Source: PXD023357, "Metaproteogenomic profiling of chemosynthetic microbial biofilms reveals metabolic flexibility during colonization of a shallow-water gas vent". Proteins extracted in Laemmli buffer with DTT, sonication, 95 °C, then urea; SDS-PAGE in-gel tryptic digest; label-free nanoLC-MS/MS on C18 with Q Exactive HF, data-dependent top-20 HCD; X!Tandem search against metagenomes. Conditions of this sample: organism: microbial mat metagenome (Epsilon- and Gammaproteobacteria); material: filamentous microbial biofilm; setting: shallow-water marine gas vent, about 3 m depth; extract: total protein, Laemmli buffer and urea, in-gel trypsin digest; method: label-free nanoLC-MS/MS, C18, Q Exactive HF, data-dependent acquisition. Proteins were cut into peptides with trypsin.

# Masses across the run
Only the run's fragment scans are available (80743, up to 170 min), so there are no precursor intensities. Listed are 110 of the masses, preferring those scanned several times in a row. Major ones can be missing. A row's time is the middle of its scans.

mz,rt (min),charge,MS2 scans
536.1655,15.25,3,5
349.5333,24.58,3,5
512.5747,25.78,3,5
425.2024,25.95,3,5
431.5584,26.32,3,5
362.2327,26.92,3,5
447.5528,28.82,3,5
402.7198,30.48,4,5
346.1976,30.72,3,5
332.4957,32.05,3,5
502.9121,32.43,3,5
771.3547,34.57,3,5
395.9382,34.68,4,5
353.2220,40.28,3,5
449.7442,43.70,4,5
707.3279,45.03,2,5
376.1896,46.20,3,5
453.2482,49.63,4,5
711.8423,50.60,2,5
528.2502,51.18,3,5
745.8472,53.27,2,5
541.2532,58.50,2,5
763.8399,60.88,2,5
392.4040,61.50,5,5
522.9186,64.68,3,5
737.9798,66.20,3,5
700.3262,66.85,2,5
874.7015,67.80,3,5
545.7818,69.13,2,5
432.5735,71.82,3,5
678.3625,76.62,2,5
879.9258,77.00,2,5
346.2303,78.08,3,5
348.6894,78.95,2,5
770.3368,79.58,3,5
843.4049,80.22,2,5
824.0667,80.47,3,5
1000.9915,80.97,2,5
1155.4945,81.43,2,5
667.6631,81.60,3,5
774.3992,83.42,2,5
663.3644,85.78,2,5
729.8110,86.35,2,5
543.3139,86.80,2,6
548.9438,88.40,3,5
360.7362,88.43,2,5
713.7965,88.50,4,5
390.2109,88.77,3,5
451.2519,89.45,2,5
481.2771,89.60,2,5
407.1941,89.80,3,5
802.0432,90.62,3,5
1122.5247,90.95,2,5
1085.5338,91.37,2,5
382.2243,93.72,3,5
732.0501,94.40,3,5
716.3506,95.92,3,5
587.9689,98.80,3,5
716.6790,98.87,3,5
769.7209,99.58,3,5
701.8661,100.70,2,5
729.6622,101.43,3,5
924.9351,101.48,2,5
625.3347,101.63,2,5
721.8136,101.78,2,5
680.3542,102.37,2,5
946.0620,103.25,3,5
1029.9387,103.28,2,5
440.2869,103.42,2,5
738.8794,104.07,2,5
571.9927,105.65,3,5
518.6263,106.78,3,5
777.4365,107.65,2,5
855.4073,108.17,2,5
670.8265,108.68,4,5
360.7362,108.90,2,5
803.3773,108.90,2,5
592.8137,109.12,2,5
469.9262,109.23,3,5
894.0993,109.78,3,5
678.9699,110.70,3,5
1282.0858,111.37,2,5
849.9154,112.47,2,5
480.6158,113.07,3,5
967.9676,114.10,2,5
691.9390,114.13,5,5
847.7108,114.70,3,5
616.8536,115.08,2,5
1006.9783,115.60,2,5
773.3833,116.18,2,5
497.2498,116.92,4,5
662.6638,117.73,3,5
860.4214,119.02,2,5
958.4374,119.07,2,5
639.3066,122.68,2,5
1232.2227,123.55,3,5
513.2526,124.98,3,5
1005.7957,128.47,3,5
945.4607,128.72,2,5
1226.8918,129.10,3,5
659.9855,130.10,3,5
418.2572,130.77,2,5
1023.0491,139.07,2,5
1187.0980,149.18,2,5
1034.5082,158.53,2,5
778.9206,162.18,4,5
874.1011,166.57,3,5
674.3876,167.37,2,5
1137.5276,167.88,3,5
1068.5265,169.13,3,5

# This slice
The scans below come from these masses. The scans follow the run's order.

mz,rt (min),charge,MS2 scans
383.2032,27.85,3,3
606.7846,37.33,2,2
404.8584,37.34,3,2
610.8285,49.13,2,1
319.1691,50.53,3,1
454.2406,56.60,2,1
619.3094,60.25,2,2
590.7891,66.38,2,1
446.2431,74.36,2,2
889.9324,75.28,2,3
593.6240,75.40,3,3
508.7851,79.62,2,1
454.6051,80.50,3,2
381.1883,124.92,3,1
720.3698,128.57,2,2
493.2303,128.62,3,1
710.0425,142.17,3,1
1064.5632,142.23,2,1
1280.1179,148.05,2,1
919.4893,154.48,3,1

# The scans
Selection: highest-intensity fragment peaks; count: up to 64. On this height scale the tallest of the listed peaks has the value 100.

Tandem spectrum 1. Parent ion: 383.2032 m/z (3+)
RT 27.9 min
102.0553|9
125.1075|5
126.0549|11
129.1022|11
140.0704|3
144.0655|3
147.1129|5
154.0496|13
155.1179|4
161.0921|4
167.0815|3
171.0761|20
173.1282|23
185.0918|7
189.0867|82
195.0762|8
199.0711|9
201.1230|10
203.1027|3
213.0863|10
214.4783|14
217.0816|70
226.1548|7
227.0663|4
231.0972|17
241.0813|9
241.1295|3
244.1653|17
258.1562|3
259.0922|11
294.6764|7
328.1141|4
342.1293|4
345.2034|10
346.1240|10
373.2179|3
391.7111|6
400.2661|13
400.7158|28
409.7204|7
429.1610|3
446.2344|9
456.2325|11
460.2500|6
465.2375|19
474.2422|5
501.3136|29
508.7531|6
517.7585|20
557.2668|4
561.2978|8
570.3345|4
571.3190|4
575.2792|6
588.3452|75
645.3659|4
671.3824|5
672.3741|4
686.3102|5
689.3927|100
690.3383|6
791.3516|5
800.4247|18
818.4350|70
Assigned peaks: 147.11 y1, 244.17 y2, 400.27 y3, 501.31 y4, 588.35 y5, 294.68 y5 2+, 689.39 y6, 345.20 y6 2+, 818.44 y7, 409.72 y7 2+, 474.24 y8 2+, 517.76 y9 2+, 201.12 b2, 129.10 y1-H2O, 226.15 y2-H2O, 570.33 y5-H2O, 571.32 y5-NH3, 671.38 y6-H2O, 800.42 y7-H2O, 400.72 y7-H2O 2+, 465.24 y8-H2O 2+, 508.75 y9-H2O 2+, 173.13 a2, 161.09 int. TS-CO, 171.08 int. TS-H2O, 189.09 int. TS, 199.07 int. SE-H2O, 203.10 int. ET-CO, 213.09 int. ET-H2O, 217.08 int. SE, 231.10 int. ET, 241.08 int. EE-H2O, 258.16 int. TR, 259.09 int. EE, 328.11 int. SEE-H2O, 346.12 int. SEE, 446.23 int. TSTR, 102.06 imm. E
Plausible peptides: {"LSEETSTRPK": 0.99}

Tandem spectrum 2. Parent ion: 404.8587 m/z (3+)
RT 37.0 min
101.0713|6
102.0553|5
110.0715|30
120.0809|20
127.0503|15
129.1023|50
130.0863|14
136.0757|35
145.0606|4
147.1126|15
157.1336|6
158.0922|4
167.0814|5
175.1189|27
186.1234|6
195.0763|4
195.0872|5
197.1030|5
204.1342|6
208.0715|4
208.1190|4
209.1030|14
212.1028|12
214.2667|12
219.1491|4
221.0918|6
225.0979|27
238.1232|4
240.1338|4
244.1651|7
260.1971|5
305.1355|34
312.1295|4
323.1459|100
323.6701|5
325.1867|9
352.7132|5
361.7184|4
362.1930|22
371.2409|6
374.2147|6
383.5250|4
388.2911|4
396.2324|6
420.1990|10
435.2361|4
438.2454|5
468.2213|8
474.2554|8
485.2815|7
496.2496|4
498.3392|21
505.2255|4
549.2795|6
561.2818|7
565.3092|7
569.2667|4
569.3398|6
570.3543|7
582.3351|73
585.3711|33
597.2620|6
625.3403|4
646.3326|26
Assigned peaks: 175.12 y1, 435.24 y3, 549.28 y4, 646.33 y5, 323.67 y5 2+, 209.10 b2, 323.15 b3, 420.20 b4, 158.09 y1-NH3, 371.24 y3-CH4SO, 485.28 y4-CH4SO, 582.34 y5-CH4SO, 305.14 b3-H2O, 383.53 parent-CH4SO 3+, 325.19 int. PNL, 110.07 imm. H
Plausible peptides: {"HANPM[+15.9949]PNLM[+15.9949]R": 0.99}

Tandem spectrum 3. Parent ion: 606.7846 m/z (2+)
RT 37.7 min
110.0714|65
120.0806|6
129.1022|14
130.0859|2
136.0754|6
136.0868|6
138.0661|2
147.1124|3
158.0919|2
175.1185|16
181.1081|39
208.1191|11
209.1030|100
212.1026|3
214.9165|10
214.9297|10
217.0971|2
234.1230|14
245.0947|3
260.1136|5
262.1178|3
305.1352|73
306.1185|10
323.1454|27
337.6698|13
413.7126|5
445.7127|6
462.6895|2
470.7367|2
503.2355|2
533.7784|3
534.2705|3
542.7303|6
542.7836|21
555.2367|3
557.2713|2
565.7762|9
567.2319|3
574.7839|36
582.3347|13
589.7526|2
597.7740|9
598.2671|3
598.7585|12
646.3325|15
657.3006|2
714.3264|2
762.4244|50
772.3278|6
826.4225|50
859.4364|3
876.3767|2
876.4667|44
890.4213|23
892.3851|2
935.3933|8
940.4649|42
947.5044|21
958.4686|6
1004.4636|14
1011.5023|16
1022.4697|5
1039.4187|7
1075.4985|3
The same neutral mass as scan 2, at another charge. The peaks in common include that scan's b2, b3, y1 and y5.
Assigned peaks: 175.12 y1, 646.33 y5, 890.42 y7, 445.71 y7 2+, 1004.46 y8, 1075.50 y9, 209.10 b2, 323.15 b3, 567.23 b5, 158.09 y1-NH3, 582.33 y5-CH4SO, 826.42 y7-CH4SO, 413.71 y7-CH4SO 2+, 940.46 y8-CH4SO, 1011.50 y9-CH4SO, 305.14 b3-H2O, 306.12 b3-NH3, 503.24 b5-CH4SO, 714.33 b7-CH4SO, 181.11 a2, 574.78 parent-CH4SO 2+, 597.77 parent-H2O 2+, 598.27 parent-NH3 2+, 212.10 int. NP, 245.09 int. PM[+15.9949], 110.07 imm. H
Plausible peptides: {"HANPM[+15.9949]PNLM[+15.9949]R": 0.98}

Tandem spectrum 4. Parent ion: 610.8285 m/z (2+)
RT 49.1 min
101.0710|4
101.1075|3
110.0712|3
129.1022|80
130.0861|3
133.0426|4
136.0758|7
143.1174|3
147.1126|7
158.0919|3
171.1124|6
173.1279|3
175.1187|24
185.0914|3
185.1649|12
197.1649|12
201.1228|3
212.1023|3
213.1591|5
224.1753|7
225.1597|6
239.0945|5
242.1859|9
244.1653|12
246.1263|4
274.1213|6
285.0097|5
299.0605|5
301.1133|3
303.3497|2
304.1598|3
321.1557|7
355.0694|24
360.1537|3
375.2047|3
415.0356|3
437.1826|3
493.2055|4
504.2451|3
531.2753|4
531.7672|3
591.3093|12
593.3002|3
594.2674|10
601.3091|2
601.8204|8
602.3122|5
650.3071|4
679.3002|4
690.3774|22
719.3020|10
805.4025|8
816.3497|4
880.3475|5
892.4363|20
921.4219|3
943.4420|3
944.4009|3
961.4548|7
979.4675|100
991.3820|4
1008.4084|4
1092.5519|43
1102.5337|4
Assigned peaks: 175.12 y1, 304.16 y2, 591.31 y5, 690.38 y6, 805.40 y7, 892.44 y8, 979.47 y9, 1092.55 y10, 242.19 b2, 531.28 b5, 158.09 y1-NH3, 961.45 y9-H2O, 224.18 b2-H2O, 225.16 b2-NH3, 101.11 a1, 601.82 parent-H2O 2+, 602.31 parent-NH3 2+, 173.13 int. LS-CO, 201.12 int. LS
Plausible peptides: {"KLSSDVSSIER": 0.99}

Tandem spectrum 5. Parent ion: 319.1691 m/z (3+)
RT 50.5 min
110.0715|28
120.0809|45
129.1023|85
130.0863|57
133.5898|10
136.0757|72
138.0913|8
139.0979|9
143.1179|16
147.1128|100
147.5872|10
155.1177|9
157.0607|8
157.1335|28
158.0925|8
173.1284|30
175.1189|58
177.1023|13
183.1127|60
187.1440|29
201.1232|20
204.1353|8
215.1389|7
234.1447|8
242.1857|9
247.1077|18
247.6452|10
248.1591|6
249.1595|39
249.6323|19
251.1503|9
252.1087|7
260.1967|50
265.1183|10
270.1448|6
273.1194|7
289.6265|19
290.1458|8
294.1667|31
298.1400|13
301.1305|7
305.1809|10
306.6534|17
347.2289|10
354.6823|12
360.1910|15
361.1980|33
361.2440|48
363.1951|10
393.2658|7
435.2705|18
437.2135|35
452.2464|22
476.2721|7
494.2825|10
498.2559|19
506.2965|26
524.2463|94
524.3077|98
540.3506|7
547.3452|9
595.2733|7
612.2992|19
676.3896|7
Assigned peaks: no ion series assigned
Plausible peptides: none found

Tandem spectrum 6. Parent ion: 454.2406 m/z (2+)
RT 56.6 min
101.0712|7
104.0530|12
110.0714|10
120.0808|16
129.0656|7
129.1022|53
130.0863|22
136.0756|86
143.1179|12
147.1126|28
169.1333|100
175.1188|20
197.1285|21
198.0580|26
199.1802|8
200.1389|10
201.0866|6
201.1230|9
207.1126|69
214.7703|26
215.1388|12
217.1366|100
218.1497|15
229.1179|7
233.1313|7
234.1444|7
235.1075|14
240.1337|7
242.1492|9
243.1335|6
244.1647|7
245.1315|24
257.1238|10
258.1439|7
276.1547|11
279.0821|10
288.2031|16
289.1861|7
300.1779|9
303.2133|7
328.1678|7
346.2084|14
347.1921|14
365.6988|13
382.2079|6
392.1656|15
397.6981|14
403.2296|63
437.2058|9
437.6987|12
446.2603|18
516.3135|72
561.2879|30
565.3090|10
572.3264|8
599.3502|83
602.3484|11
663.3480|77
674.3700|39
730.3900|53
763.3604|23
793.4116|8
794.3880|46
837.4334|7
Assigned peaks: 147.11 y1, 218.15 y2, 289.19 y3, 346.21 y4, 403.23 y5, 516.31 y6, 663.35 y7, 794.39 y8, 397.70 y8 2+, 245.13 b2, 392.17 b3, 129.10 y1-H2O, 130.09 y1-NH3, 200.14 y2-H2O, 201.12 y2-NH3, 599.35 y7-CH4SO, 730.39 y8-CH4SO, 365.70 y8-CH4SO 2+, 328.17 b3-CH4SO, 217.14 a2, 257.12 int. GGAA, 104.05 imm. M
Plausible peptides: {"IMM[+15.9949]LGGAAK": 0.99}

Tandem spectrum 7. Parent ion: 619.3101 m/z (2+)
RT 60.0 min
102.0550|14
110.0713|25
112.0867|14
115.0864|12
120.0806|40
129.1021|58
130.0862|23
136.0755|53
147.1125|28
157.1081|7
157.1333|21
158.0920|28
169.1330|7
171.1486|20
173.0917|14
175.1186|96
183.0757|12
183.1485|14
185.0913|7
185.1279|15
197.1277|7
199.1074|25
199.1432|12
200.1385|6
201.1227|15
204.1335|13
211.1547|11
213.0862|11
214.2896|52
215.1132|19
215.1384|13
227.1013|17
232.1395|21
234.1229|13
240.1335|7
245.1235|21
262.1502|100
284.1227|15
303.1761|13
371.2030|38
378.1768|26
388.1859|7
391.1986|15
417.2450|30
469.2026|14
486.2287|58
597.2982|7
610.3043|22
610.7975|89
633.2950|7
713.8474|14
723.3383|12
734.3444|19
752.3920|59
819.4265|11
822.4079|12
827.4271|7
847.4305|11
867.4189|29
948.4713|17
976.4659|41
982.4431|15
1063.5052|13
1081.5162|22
Assigned peaks: 175.12 y1, 262.15 y2, 752.39 y6, 867.42 y7, 982.44 y8, 1081.52 y9, 371.20 b3, 486.23 b4, 633.30 b5, 734.34 b6, 847.43 b7, 976.47 b8, 1063.51 b9, 157.11 y1-H2O, 158.09 y1-NH3, 245.12 y2-NH3, 469.20 b4-NH3, 948.47 a8, 610.30 parent-H2O 2+, 610.80 parent-NH3 2+, 197.13 int. TI-H2O, 215.14 int. TI, 102.06 imm. E, 112.09 imm. R-NH3, 120.08 imm. F
Plausible peptides: {"RVDN[+0.9840]FTIESR": 0.99}

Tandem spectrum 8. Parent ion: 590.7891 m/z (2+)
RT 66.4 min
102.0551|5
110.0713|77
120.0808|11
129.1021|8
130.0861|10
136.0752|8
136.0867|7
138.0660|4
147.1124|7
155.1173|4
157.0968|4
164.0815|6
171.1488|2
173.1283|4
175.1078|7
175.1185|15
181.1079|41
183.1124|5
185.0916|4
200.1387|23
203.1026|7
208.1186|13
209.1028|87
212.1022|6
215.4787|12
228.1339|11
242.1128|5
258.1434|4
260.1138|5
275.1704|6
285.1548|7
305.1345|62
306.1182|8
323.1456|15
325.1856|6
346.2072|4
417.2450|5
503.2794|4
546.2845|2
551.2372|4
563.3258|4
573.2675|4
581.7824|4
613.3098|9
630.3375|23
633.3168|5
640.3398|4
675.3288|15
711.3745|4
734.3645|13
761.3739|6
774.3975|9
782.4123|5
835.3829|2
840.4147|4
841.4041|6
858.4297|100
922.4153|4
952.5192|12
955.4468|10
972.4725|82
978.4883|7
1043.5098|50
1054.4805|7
Relative to scan 2, this peptide measures about 31.99 Da lighter. Recurring here: scan 2's b2, b3 and y1.
Assigned peaks: 175.12 y1, 630.34 y5, 761.37 y6, 858.43 y7, 972.47 y8, 1043.51 y9, 209.10 b2, 323.15 b3, 551.24 b5, 613.31 y5-NH3, 841.40 y7-NH3, 955.45 y8-NH3, 305.13 b3-H2O, 306.12 b3-NH3, 181.11 a2, 581.78 parent-H2O 2+, 200.14 int. NL-CO, 212.10 int. NP, 228.13 int. NL, 325.19 int. PNL, 110.07 imm. H
Plausible peptides: {"HANPMPNLMR": 0.99}

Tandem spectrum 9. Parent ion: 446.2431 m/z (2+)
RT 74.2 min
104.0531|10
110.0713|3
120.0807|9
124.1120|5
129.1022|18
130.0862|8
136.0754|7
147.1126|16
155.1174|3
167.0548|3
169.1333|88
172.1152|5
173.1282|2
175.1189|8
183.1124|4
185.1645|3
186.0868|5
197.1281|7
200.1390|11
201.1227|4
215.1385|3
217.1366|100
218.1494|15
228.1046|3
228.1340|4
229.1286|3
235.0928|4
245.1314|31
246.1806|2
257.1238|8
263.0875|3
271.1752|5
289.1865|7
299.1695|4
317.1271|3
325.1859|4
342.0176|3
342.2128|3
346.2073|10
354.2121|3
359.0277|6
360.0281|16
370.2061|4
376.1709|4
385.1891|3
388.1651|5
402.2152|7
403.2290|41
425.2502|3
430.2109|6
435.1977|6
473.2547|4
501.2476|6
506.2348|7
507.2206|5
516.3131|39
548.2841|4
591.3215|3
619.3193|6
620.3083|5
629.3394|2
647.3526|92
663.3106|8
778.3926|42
Against scan 6, this peptide measures about 15.99 Da lighter. Shared peaks include that scan's b2, y1, y2, y3, y4, y5 and y6. Shifted by that mass: that scan's b3 to 376.17, y7 to 647.35, y8 to 778.39.
Assigned peaks: 147.11 y1, 218.15 y2, 289.19 y3, 346.21 y4, 403.23 y5, 516.31 y6, 647.35 y7, 778.39 y8, 245.13 b2, 376.17 b3, 129.10 y1-H2O, 130.09 y1-NH3, 200.14 y2-H2O, 201.12 y2-NH3, 271.18 y3-H2O, 217.14 a2, 186.09 int. GGA, 228.13 int. LGG, 235.09 int. MM-CO, 257.12 int. GGAA, 263.09 int. MM, 299.17 int. LGGA, 104.05 imm. M
Plausible peptides: {"IMMLGGAAK": 0.99}

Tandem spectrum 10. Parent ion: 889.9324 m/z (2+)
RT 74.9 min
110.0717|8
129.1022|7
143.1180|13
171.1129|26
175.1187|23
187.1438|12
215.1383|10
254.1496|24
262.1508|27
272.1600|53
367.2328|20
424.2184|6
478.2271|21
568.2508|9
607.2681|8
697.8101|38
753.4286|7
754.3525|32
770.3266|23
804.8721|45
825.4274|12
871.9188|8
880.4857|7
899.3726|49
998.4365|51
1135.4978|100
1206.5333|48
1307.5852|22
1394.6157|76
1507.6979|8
Assigned peaks: 175.12 y1, 478.23 y4, 607.27 y5, 770.33 y6, 899.37 y7, 998.44 y8, 1135.50 y9, 568.25 y9 2+, 1206.53 y10, 1307.59 y11, 1394.62 y12, 697.81 y12 2+, 1507.70 y13, 754.35 y13 2+, 804.87 y14 2+, 171.11 b2, 272.16 b3, 880.49 b9, 254.15 b3-H2O, 367.23 b4-H2O, 143.12 a2, 187.14 int. IT-CO, 215.14 int. IT, 110.07 imm. H
Plausible peptides: {"GITISTAHVEYESDTR": 0.95}

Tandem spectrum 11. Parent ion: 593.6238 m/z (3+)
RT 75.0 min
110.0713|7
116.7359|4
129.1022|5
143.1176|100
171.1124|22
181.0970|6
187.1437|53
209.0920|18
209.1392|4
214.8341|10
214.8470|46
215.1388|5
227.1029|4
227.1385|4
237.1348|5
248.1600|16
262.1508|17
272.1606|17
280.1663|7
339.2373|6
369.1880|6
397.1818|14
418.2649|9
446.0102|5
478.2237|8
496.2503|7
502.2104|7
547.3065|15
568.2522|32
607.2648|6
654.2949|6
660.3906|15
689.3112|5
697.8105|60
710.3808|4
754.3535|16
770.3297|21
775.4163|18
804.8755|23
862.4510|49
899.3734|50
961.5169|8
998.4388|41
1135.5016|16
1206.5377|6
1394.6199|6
The same neutral mass as scan 10, at another charge and at about the same time. The peaks in common include scan 10's y8, y9, y9 2+, y10, y12, y12 2+, y13 2+ and y14 2+.
Assigned peaks: 478.22 y4, 607.26 y5, 770.33 y6, 899.37 y7, 998.44 y8, 1135.50 y9, 568.25 y9 2+, 1206.54 y10, 654.29 y11 2+, 1394.62 y12, 697.81 y12 2+, 754.35 y13 2+, 804.88 y14 2+, 171.11 b2, 272.16 b3, 143.12 a2, 187.14 int. IT-CO, 209.14 int. HV-CO, 215.14 int. IT, 237.13 int. HV, 397.18 int. STAH, 110.07 imm. H
Plausible peptides: {"GITISTAHVEYESDTR": 0.55, "GITIATSHVEYESDTR": 0.40}
Different peptides fit this precursor.

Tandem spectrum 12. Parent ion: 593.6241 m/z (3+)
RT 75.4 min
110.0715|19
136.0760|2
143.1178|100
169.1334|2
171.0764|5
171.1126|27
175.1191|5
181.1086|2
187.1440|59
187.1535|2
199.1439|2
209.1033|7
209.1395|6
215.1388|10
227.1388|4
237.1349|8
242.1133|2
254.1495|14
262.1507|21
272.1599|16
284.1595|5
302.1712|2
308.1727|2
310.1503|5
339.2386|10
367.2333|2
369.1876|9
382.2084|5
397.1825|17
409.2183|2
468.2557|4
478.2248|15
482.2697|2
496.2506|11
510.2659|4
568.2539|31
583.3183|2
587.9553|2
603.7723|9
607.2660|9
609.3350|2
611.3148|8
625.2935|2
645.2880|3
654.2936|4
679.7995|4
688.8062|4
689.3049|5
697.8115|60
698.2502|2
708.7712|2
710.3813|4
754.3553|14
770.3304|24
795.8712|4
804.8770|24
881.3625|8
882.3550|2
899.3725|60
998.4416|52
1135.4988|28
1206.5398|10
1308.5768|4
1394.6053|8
Same neutral mass as scan 10, in a different charge state and at about the same time. Shared peaks include that scan's y8, y9, y9 2+, y10, y12, y12 2+, y13 2+ and y14 2+.
Assigned peaks: 175.12 y1, 478.22 y4, 607.27 y5, 770.33 y6, 899.37 y7, 998.44 y8, 1135.50 y9, 568.25 y9 2+, 1206.54 y10, 603.77 y10 2+, 654.29 y11 2+, 1394.61 y12, 697.81 y12 2+, 754.36 y13 2+, 804.88 y14 2+, 171.11 b2, 272.16 b3, 881.36 y7-H2O, 645.29 y11-H2O 2+, 688.81 y12-H2O 2+, 689.30 y12-NH3 2+, 795.87 y14-H2O 2+, 254.15 b3-H2O, 367.23 b4-H2O, 382.21 b8-H2O 2+, 143.12 a2, 181.11 int. AH-CO, 187.14 int. IT-CO, 209.10 int. AH, 209.14 int. HV-CO, 215.14 int. IT, 237.13 int. HV, 284.16 int. TIS-H2O, 302.17 int. TIS, 308.17 int. AHV, 310.15 int. TAH, 397.18 int. STAH, 409.22 int. TAHV, 110.07 imm. H, 136.08 imm. Y
Plausible peptides: {"GITISTAHVEYESDTR": 0.99}

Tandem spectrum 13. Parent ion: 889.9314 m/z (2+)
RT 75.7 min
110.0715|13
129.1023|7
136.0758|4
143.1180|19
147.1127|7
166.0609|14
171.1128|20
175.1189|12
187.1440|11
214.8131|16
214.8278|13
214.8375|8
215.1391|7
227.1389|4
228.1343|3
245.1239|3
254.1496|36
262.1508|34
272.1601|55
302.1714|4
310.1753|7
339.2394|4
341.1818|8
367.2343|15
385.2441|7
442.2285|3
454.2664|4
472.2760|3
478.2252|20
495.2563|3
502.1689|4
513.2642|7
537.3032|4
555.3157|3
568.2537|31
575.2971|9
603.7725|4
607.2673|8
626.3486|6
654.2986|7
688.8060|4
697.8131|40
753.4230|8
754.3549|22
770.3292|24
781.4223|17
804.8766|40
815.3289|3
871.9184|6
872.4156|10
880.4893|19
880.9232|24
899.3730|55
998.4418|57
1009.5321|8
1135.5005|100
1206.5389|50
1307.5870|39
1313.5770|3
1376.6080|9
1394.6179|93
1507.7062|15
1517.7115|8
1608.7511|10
The same precursor as scan 10. Shared peaks include that scan's y9 2+, y10, y11, y12, y12 2+, y13, y13 2+ and y14 2+.
Assigned peaks: 175.12 y1, 478.23 y4, 607.27 y5, 770.33 y6, 899.37 y7, 998.44 y8, 1135.50 y9, 568.25 y9 2+, 1206.54 y10, 603.77 y10 2+, 1307.59 y11, 654.30 y11 2+, 1394.62 y12, 697.81 y12 2+, 1507.71 y13, 754.35 y13 2+, 1608.75 y14, 804.88 y14 2+, 171.11 b2, 272.16 b3, 385.24 b4, 472.28 b5, 781.42 b8, 880.49 b9, 1009.53 b10, 1376.61 y12-H2O, 688.81 y12-H2O 2+, 254.15 b3-H2O, 367.23 b4-H2O, 454.27 b5-H2O, 555.32 b6-H2O, 626.35 b7-H2O, 143.12 a2, 753.42 a8, 880.92 parent-H2O 2+, 187.14 int. IT-CO, 215.14 int. IT, 302.17 int. TIS, 110.07 imm. H, 136.08 imm. Y
Plausible peptides: {"GITISTAHVEYESDTR": 0.99}

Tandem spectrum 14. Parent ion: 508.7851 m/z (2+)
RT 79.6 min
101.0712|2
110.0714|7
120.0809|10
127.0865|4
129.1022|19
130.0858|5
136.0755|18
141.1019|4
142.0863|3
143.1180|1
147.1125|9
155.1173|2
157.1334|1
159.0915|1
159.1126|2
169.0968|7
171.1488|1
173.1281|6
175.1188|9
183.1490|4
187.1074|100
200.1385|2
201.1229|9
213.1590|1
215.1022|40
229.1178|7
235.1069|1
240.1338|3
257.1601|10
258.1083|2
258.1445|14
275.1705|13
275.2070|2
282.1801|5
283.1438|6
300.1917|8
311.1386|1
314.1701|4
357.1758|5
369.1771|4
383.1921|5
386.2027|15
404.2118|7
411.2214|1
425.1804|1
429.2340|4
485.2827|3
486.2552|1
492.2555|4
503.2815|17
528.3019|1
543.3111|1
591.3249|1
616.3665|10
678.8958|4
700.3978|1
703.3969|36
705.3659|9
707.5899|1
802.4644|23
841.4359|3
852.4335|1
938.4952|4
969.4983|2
Assigned peaks: 147.11 y1, 275.17 y2, 404.21 y3, 503.28 y4, 616.37 y5, 703.40 y6, 802.46 y7, 215.10 b2, 314.17 b3, 129.10 y1-H2O, 130.09 y1-NH3, 257.16 y2-H2O, 258.14 y2-NH3, 386.20 y3-H2O, 486.26 y4-NH3, 383.19 b4-H2O, 187.11 a2, 173.13 int. SI-CO, 201.12 int. SI, 213.16 int. IV, 229.12 int. VE, 258.11 int. EQ, 282.18 int. VSI-H2O, 300.19 int. VSI, 357.18 int. VEQ, 429.23 int. SIVE, 101.07 imm. Q
Plausible peptides: {"DVVSIVEQK": 0.99}

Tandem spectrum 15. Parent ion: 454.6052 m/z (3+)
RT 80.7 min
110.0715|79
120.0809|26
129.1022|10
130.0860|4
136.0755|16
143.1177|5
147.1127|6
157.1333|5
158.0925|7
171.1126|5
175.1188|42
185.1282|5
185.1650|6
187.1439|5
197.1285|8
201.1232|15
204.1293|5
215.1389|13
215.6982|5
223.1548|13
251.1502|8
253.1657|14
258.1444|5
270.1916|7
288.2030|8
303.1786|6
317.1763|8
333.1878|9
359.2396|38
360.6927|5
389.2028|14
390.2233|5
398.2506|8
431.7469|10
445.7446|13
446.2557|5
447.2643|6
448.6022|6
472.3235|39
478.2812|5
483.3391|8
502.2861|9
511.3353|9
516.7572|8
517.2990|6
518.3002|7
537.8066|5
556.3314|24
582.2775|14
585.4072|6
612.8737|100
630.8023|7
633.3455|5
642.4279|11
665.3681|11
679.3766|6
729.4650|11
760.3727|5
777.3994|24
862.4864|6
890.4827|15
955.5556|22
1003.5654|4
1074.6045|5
Assigned peaks: 175.12 y1, 288.20 y2, 359.24 y3, 472.32 y4, 585.41 y5, 642.43 y6, 729.47 y7, 955.56 y9, 478.28 y9 2+, 556.33 y10 2+, 612.87 y11 2+, 251.15 b2, 204.13 b3 2+, 633.35 b5, 317.18 b5 2+, 360.69 b6 2+, 777.40 b7, 389.20 b7 2+, 890.48 b8, 445.74 b8 2+, 1003.57 b9, 502.29 b9 2+, 1074.60 b10, 537.81 b10 2+, 158.09 y1-NH3, 270.19 y2-H2O, 390.22 b3-NH3, 760.37 b7-NH3, 223.15 a2, 862.49 a8, 448.60 parent-H2O 3+, 143.12 int. GL-CO, 157.13 int. LA-CO, 171.11 int. GL, 185.13 int. LA, 258.14 int. SGL, 110.07 imm. H
Plausible peptides: {"HLRPESGLLALR": 0.50, "HLRPESGLLAIR": 0.50}
I/L variants: identical fragment masses.

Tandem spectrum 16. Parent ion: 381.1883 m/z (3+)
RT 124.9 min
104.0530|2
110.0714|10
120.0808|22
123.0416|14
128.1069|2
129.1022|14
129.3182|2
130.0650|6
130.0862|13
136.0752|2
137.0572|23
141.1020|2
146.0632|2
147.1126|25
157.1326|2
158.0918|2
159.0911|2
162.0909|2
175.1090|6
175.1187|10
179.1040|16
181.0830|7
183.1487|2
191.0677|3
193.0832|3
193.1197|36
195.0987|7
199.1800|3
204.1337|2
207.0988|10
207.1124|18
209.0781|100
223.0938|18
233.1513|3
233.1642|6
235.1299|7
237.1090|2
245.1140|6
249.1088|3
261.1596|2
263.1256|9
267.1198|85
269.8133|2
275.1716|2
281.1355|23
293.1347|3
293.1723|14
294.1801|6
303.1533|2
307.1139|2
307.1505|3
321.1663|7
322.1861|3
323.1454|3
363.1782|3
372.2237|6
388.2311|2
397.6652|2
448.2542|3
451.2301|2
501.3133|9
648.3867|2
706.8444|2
Assigned peaks: no ion series assigned
Plausible peptides: unknown

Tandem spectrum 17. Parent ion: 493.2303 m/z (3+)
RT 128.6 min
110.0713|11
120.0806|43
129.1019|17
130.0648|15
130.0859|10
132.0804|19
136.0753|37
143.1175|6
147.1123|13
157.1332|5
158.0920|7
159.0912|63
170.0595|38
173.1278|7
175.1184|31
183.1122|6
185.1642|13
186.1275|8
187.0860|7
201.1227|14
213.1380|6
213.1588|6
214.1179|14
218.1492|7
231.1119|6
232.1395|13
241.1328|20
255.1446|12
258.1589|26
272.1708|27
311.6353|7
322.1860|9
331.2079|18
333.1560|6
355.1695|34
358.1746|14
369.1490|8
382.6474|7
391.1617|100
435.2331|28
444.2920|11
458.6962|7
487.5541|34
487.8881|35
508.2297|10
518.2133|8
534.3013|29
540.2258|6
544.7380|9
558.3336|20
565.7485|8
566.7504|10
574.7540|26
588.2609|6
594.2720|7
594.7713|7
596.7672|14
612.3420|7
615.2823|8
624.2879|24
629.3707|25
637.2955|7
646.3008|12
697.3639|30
Assigned peaks: 175.12 y1, 272.17 y2, 435.23 y3, 534.30 y4, 697.36 y5, 540.23 y9 2+, 596.77 y10 2+, 646.30 y11 2+, 158.09 y1-NH3, 255.14 y2-NH3, 637.30 y11-H2O 2+, 258.16 a2, 487.55 parent-NH3 3+, 136.08 imm. Y, 159.09 imm. W, 487.89 parent-NH3 3+ isotope
Plausible peptides: {"WVLAGTDYVYPR plus a calcium ion in place of two protons (+37.947 Da), site not determined": 0.90}

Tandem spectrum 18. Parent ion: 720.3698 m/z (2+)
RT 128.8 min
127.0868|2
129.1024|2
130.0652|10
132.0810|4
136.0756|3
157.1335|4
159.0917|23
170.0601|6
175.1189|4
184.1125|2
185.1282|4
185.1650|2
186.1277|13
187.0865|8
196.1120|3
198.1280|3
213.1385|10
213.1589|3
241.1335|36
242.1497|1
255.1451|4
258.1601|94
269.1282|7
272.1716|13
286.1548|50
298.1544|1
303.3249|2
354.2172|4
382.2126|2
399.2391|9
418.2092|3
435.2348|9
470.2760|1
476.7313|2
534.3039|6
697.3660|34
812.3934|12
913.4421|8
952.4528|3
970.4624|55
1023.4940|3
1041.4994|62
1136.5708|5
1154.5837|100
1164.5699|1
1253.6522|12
Against scan 17, the neutral mass is about 37.94 Da lighter. Shared peaks include that scan's y1, y2, y3, y4 and y5.
Assigned peaks: 175.12 y1, 272.17 y2, 435.23 y3, 534.30 y4, 697.37 y5, 812.39 y6, 913.44 y7, 970.46 y8, 1041.50 y9, 1154.58 y10, 1253.65 y11, 286.15 b2, 399.24 b3, 470.28 b4, 255.15 y2-NH3, 418.21 y3-NH3, 952.45 y8-H2O, 476.73 y8-H2O 2+, 1023.49 y9-H2O, 1136.57 y10-H2O, 258.16 a2, 157.13 int. LA-CO, 185.13 int. LA, 185.17 int. VL-CO, 213.16 int. VL, 242.15 int. LAG, 136.08 imm. Y, 159.09 imm. W
Plausible peptides: {"WVLAGTDYVYPR": 0.99}

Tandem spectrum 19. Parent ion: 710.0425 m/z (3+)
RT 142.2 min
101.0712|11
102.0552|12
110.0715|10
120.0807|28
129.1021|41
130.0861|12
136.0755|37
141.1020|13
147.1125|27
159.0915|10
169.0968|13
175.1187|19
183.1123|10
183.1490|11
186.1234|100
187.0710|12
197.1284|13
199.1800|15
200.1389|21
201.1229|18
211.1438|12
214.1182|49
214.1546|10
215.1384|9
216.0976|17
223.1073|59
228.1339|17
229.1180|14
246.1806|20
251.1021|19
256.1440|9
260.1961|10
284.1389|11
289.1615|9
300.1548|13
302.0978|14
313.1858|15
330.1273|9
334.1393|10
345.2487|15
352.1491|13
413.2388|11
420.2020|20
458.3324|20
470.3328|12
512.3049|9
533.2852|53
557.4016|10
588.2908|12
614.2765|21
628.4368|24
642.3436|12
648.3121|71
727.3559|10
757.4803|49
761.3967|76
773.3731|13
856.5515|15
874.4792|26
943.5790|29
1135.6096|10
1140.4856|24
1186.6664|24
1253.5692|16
Assigned peaks: 147.11 y1, 246.18 y2, 345.25 y3, 458.33 y4, 557.40 y5, 628.44 y6, 856.55 y8, 943.58 y9, 1186.67 y12, 214.12 b2, 313.19 b3, 614.28 b6, 727.36 b7, 129.10 y1-H2O, 130.09 y1-NH3, 186.12 a2, 300.15 int. DAL, 302.10 int. DDA, 330.13 int. VDD, 101.07 imm. Q, 102.06 imm. E
Plausible peptides: {"NVVDDALSQGGESIDAVLVVK": 0.99}
Apparently also in the isolation window: SYTMEVGKDELILDLMNR (3+, m/z 709.69): 175.12 y1, 251.10 b2, 289.16 y2, 352.15 b3, 420.20 y3, 533.29 y4, 648.31 y5, 761.40 y6, 874.48 y7, 1140.49 b10, 1253.57 b11

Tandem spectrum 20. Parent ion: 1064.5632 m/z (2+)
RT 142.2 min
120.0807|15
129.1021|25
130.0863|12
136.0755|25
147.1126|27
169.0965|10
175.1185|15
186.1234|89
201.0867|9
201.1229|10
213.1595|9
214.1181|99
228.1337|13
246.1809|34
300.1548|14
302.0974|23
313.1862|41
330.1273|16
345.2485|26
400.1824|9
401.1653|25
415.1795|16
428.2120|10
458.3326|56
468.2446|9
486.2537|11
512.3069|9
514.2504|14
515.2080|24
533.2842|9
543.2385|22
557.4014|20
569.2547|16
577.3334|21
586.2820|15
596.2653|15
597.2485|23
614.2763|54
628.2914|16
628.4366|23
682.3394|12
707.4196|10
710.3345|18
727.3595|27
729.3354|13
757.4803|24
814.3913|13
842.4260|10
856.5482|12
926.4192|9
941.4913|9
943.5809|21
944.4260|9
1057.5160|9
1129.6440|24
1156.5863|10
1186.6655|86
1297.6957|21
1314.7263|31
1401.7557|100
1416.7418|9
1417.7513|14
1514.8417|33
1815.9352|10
The same neutral mass as scan 19, in a different charge state and at about the same time. Shared peaks include scan 19's y2, y3, y4, y5, y6, y8, y9 and y12.
Assigned peaks: 147.11 y1, 246.18 y2, 345.25 y3, 458.33 y4, 557.40 y5, 628.44 y6, 856.55 y8, 943.58 y9, 1129.64 y11, 1186.67 y12, 1314.73 y13, 1401.76 y14, 1514.84 y15, 1815.94 y18, 214.12 b2, 313.19 b3, 428.21 b4, 543.24 b5, 614.28 b6, 727.36 b7, 814.39 b8, 129.10 y1-H2O, 130.09 y1-NH3, 1297.70 y13-NH3, 596.27 b6-H2O, 597.25 b6-NH3, 710.33 b7-NH3, 186.12 a2, 586.28 a6, 201.12 int. LS, 213.16 int. VL, 300.15 int. DAL, 302.10 int. DDA, 330.13 int. VDD, 401.17 int. VDDA, 415.18 int. DDAL
Plausible peptides: {"NVVDDALSQGGESIDAVLVVK": 0.99}

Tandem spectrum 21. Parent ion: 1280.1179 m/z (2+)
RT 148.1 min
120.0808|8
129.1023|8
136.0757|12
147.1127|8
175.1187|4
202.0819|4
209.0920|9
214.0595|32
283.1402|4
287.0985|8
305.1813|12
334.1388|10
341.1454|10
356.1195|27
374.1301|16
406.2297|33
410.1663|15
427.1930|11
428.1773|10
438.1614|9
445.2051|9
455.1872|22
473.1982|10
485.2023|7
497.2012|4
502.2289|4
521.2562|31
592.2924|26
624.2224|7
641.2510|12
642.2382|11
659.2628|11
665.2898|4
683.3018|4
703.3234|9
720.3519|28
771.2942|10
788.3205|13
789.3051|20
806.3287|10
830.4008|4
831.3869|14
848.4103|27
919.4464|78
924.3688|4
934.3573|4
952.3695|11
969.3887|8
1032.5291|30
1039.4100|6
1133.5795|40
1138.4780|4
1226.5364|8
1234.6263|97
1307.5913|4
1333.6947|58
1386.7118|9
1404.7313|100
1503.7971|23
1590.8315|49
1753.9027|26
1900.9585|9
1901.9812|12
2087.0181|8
Assigned peaks: 147.11 y1, 305.18 y3, 406.23 y4, 521.26 y5, 592.29 y6, 720.35 y7, 848.41 y8, 919.45 y9, 1032.53 y10, 1133.58 y11, 1234.63 y12, 1333.69 y13, 1404.73 y14, 1503.80 y15, 1590.83 y16, 1753.90 y17, 1900.96 y18, 2087.02 y20, 287.10 b3, 374.13 b4, 473.20 b5, 659.26 b7, 806.33 b8, 969.39 b9, 1226.54 b12, 129.10 y1-H2O, 703.32 y7-NH3, 830.40 y8-H2O, 831.39 y8-NH3, 1386.71 y14-H2O, 356.12 b4-H2O, 455.19 b5-H2O, 641.25 b7-H2O, 642.24 b7-NH3, 788.32 b8-H2O, 789.31 b8-NH3, 952.37 b9-NH3, 1138.48 b11-NH3, 1307.59 b13-H2O, 445.21 a5, 202.08 int. NS, 334.14 int. GEF, 497.20 int. GEFY, 120.08 imm. F, 136.08 imm. Y
Plausible peptides: {"GDNSVGEFYSVAVTTLAQQADTGTK": 0.99}

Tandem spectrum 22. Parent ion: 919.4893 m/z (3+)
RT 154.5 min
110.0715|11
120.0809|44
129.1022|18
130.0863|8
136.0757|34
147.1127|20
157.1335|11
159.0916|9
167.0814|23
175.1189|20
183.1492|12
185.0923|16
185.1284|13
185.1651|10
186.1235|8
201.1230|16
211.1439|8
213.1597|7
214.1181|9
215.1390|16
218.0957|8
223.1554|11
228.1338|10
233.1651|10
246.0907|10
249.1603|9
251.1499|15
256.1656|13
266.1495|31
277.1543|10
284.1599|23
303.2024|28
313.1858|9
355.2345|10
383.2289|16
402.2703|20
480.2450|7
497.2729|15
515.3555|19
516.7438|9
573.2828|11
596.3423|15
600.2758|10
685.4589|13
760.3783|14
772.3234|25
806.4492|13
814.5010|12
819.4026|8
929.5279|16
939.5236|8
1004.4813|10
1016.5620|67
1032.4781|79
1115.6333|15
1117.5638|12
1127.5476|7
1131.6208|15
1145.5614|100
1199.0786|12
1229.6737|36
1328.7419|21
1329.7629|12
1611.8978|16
Assigned peaks: no ion series assigned
Plausible peptides: none found

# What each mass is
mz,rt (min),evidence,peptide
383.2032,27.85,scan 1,LSEETSTRPK
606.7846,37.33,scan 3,HANPM[+15.9949]PNLM[+15.9949]R
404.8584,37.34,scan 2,HANPM[+15.9949]PNLM[+15.9949]R
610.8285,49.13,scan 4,KLSSDVSSIER
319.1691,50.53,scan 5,unlabelled
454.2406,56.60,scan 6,IMM[+15.9949]LGGAAK
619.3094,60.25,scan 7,RVDN[+0.9840]FTIESR
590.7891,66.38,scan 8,HANPMPNLMR
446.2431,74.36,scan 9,IMMLGGAAK
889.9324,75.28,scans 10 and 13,GITISTAHVEYESDTR
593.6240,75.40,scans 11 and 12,GITISTAHVEYESDTR
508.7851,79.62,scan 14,DVVSIVEQK
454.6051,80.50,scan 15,HLRPESGLLALR (I or L uncertain)
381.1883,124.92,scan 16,unlabelled
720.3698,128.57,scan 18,WVLAGTDYVYPR
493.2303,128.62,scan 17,WVLAGTDYVYPR with a calcium ion in place of two protons (+37.947 Da) (unlocalised)
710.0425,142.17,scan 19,NVVDDALSQGGESIDAVLVVK
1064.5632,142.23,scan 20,NVVDDALSQGGESIDAVLVVK
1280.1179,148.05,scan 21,GDNSVGEFYSVAVTTLAQQADTGTK
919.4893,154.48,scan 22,unlabelled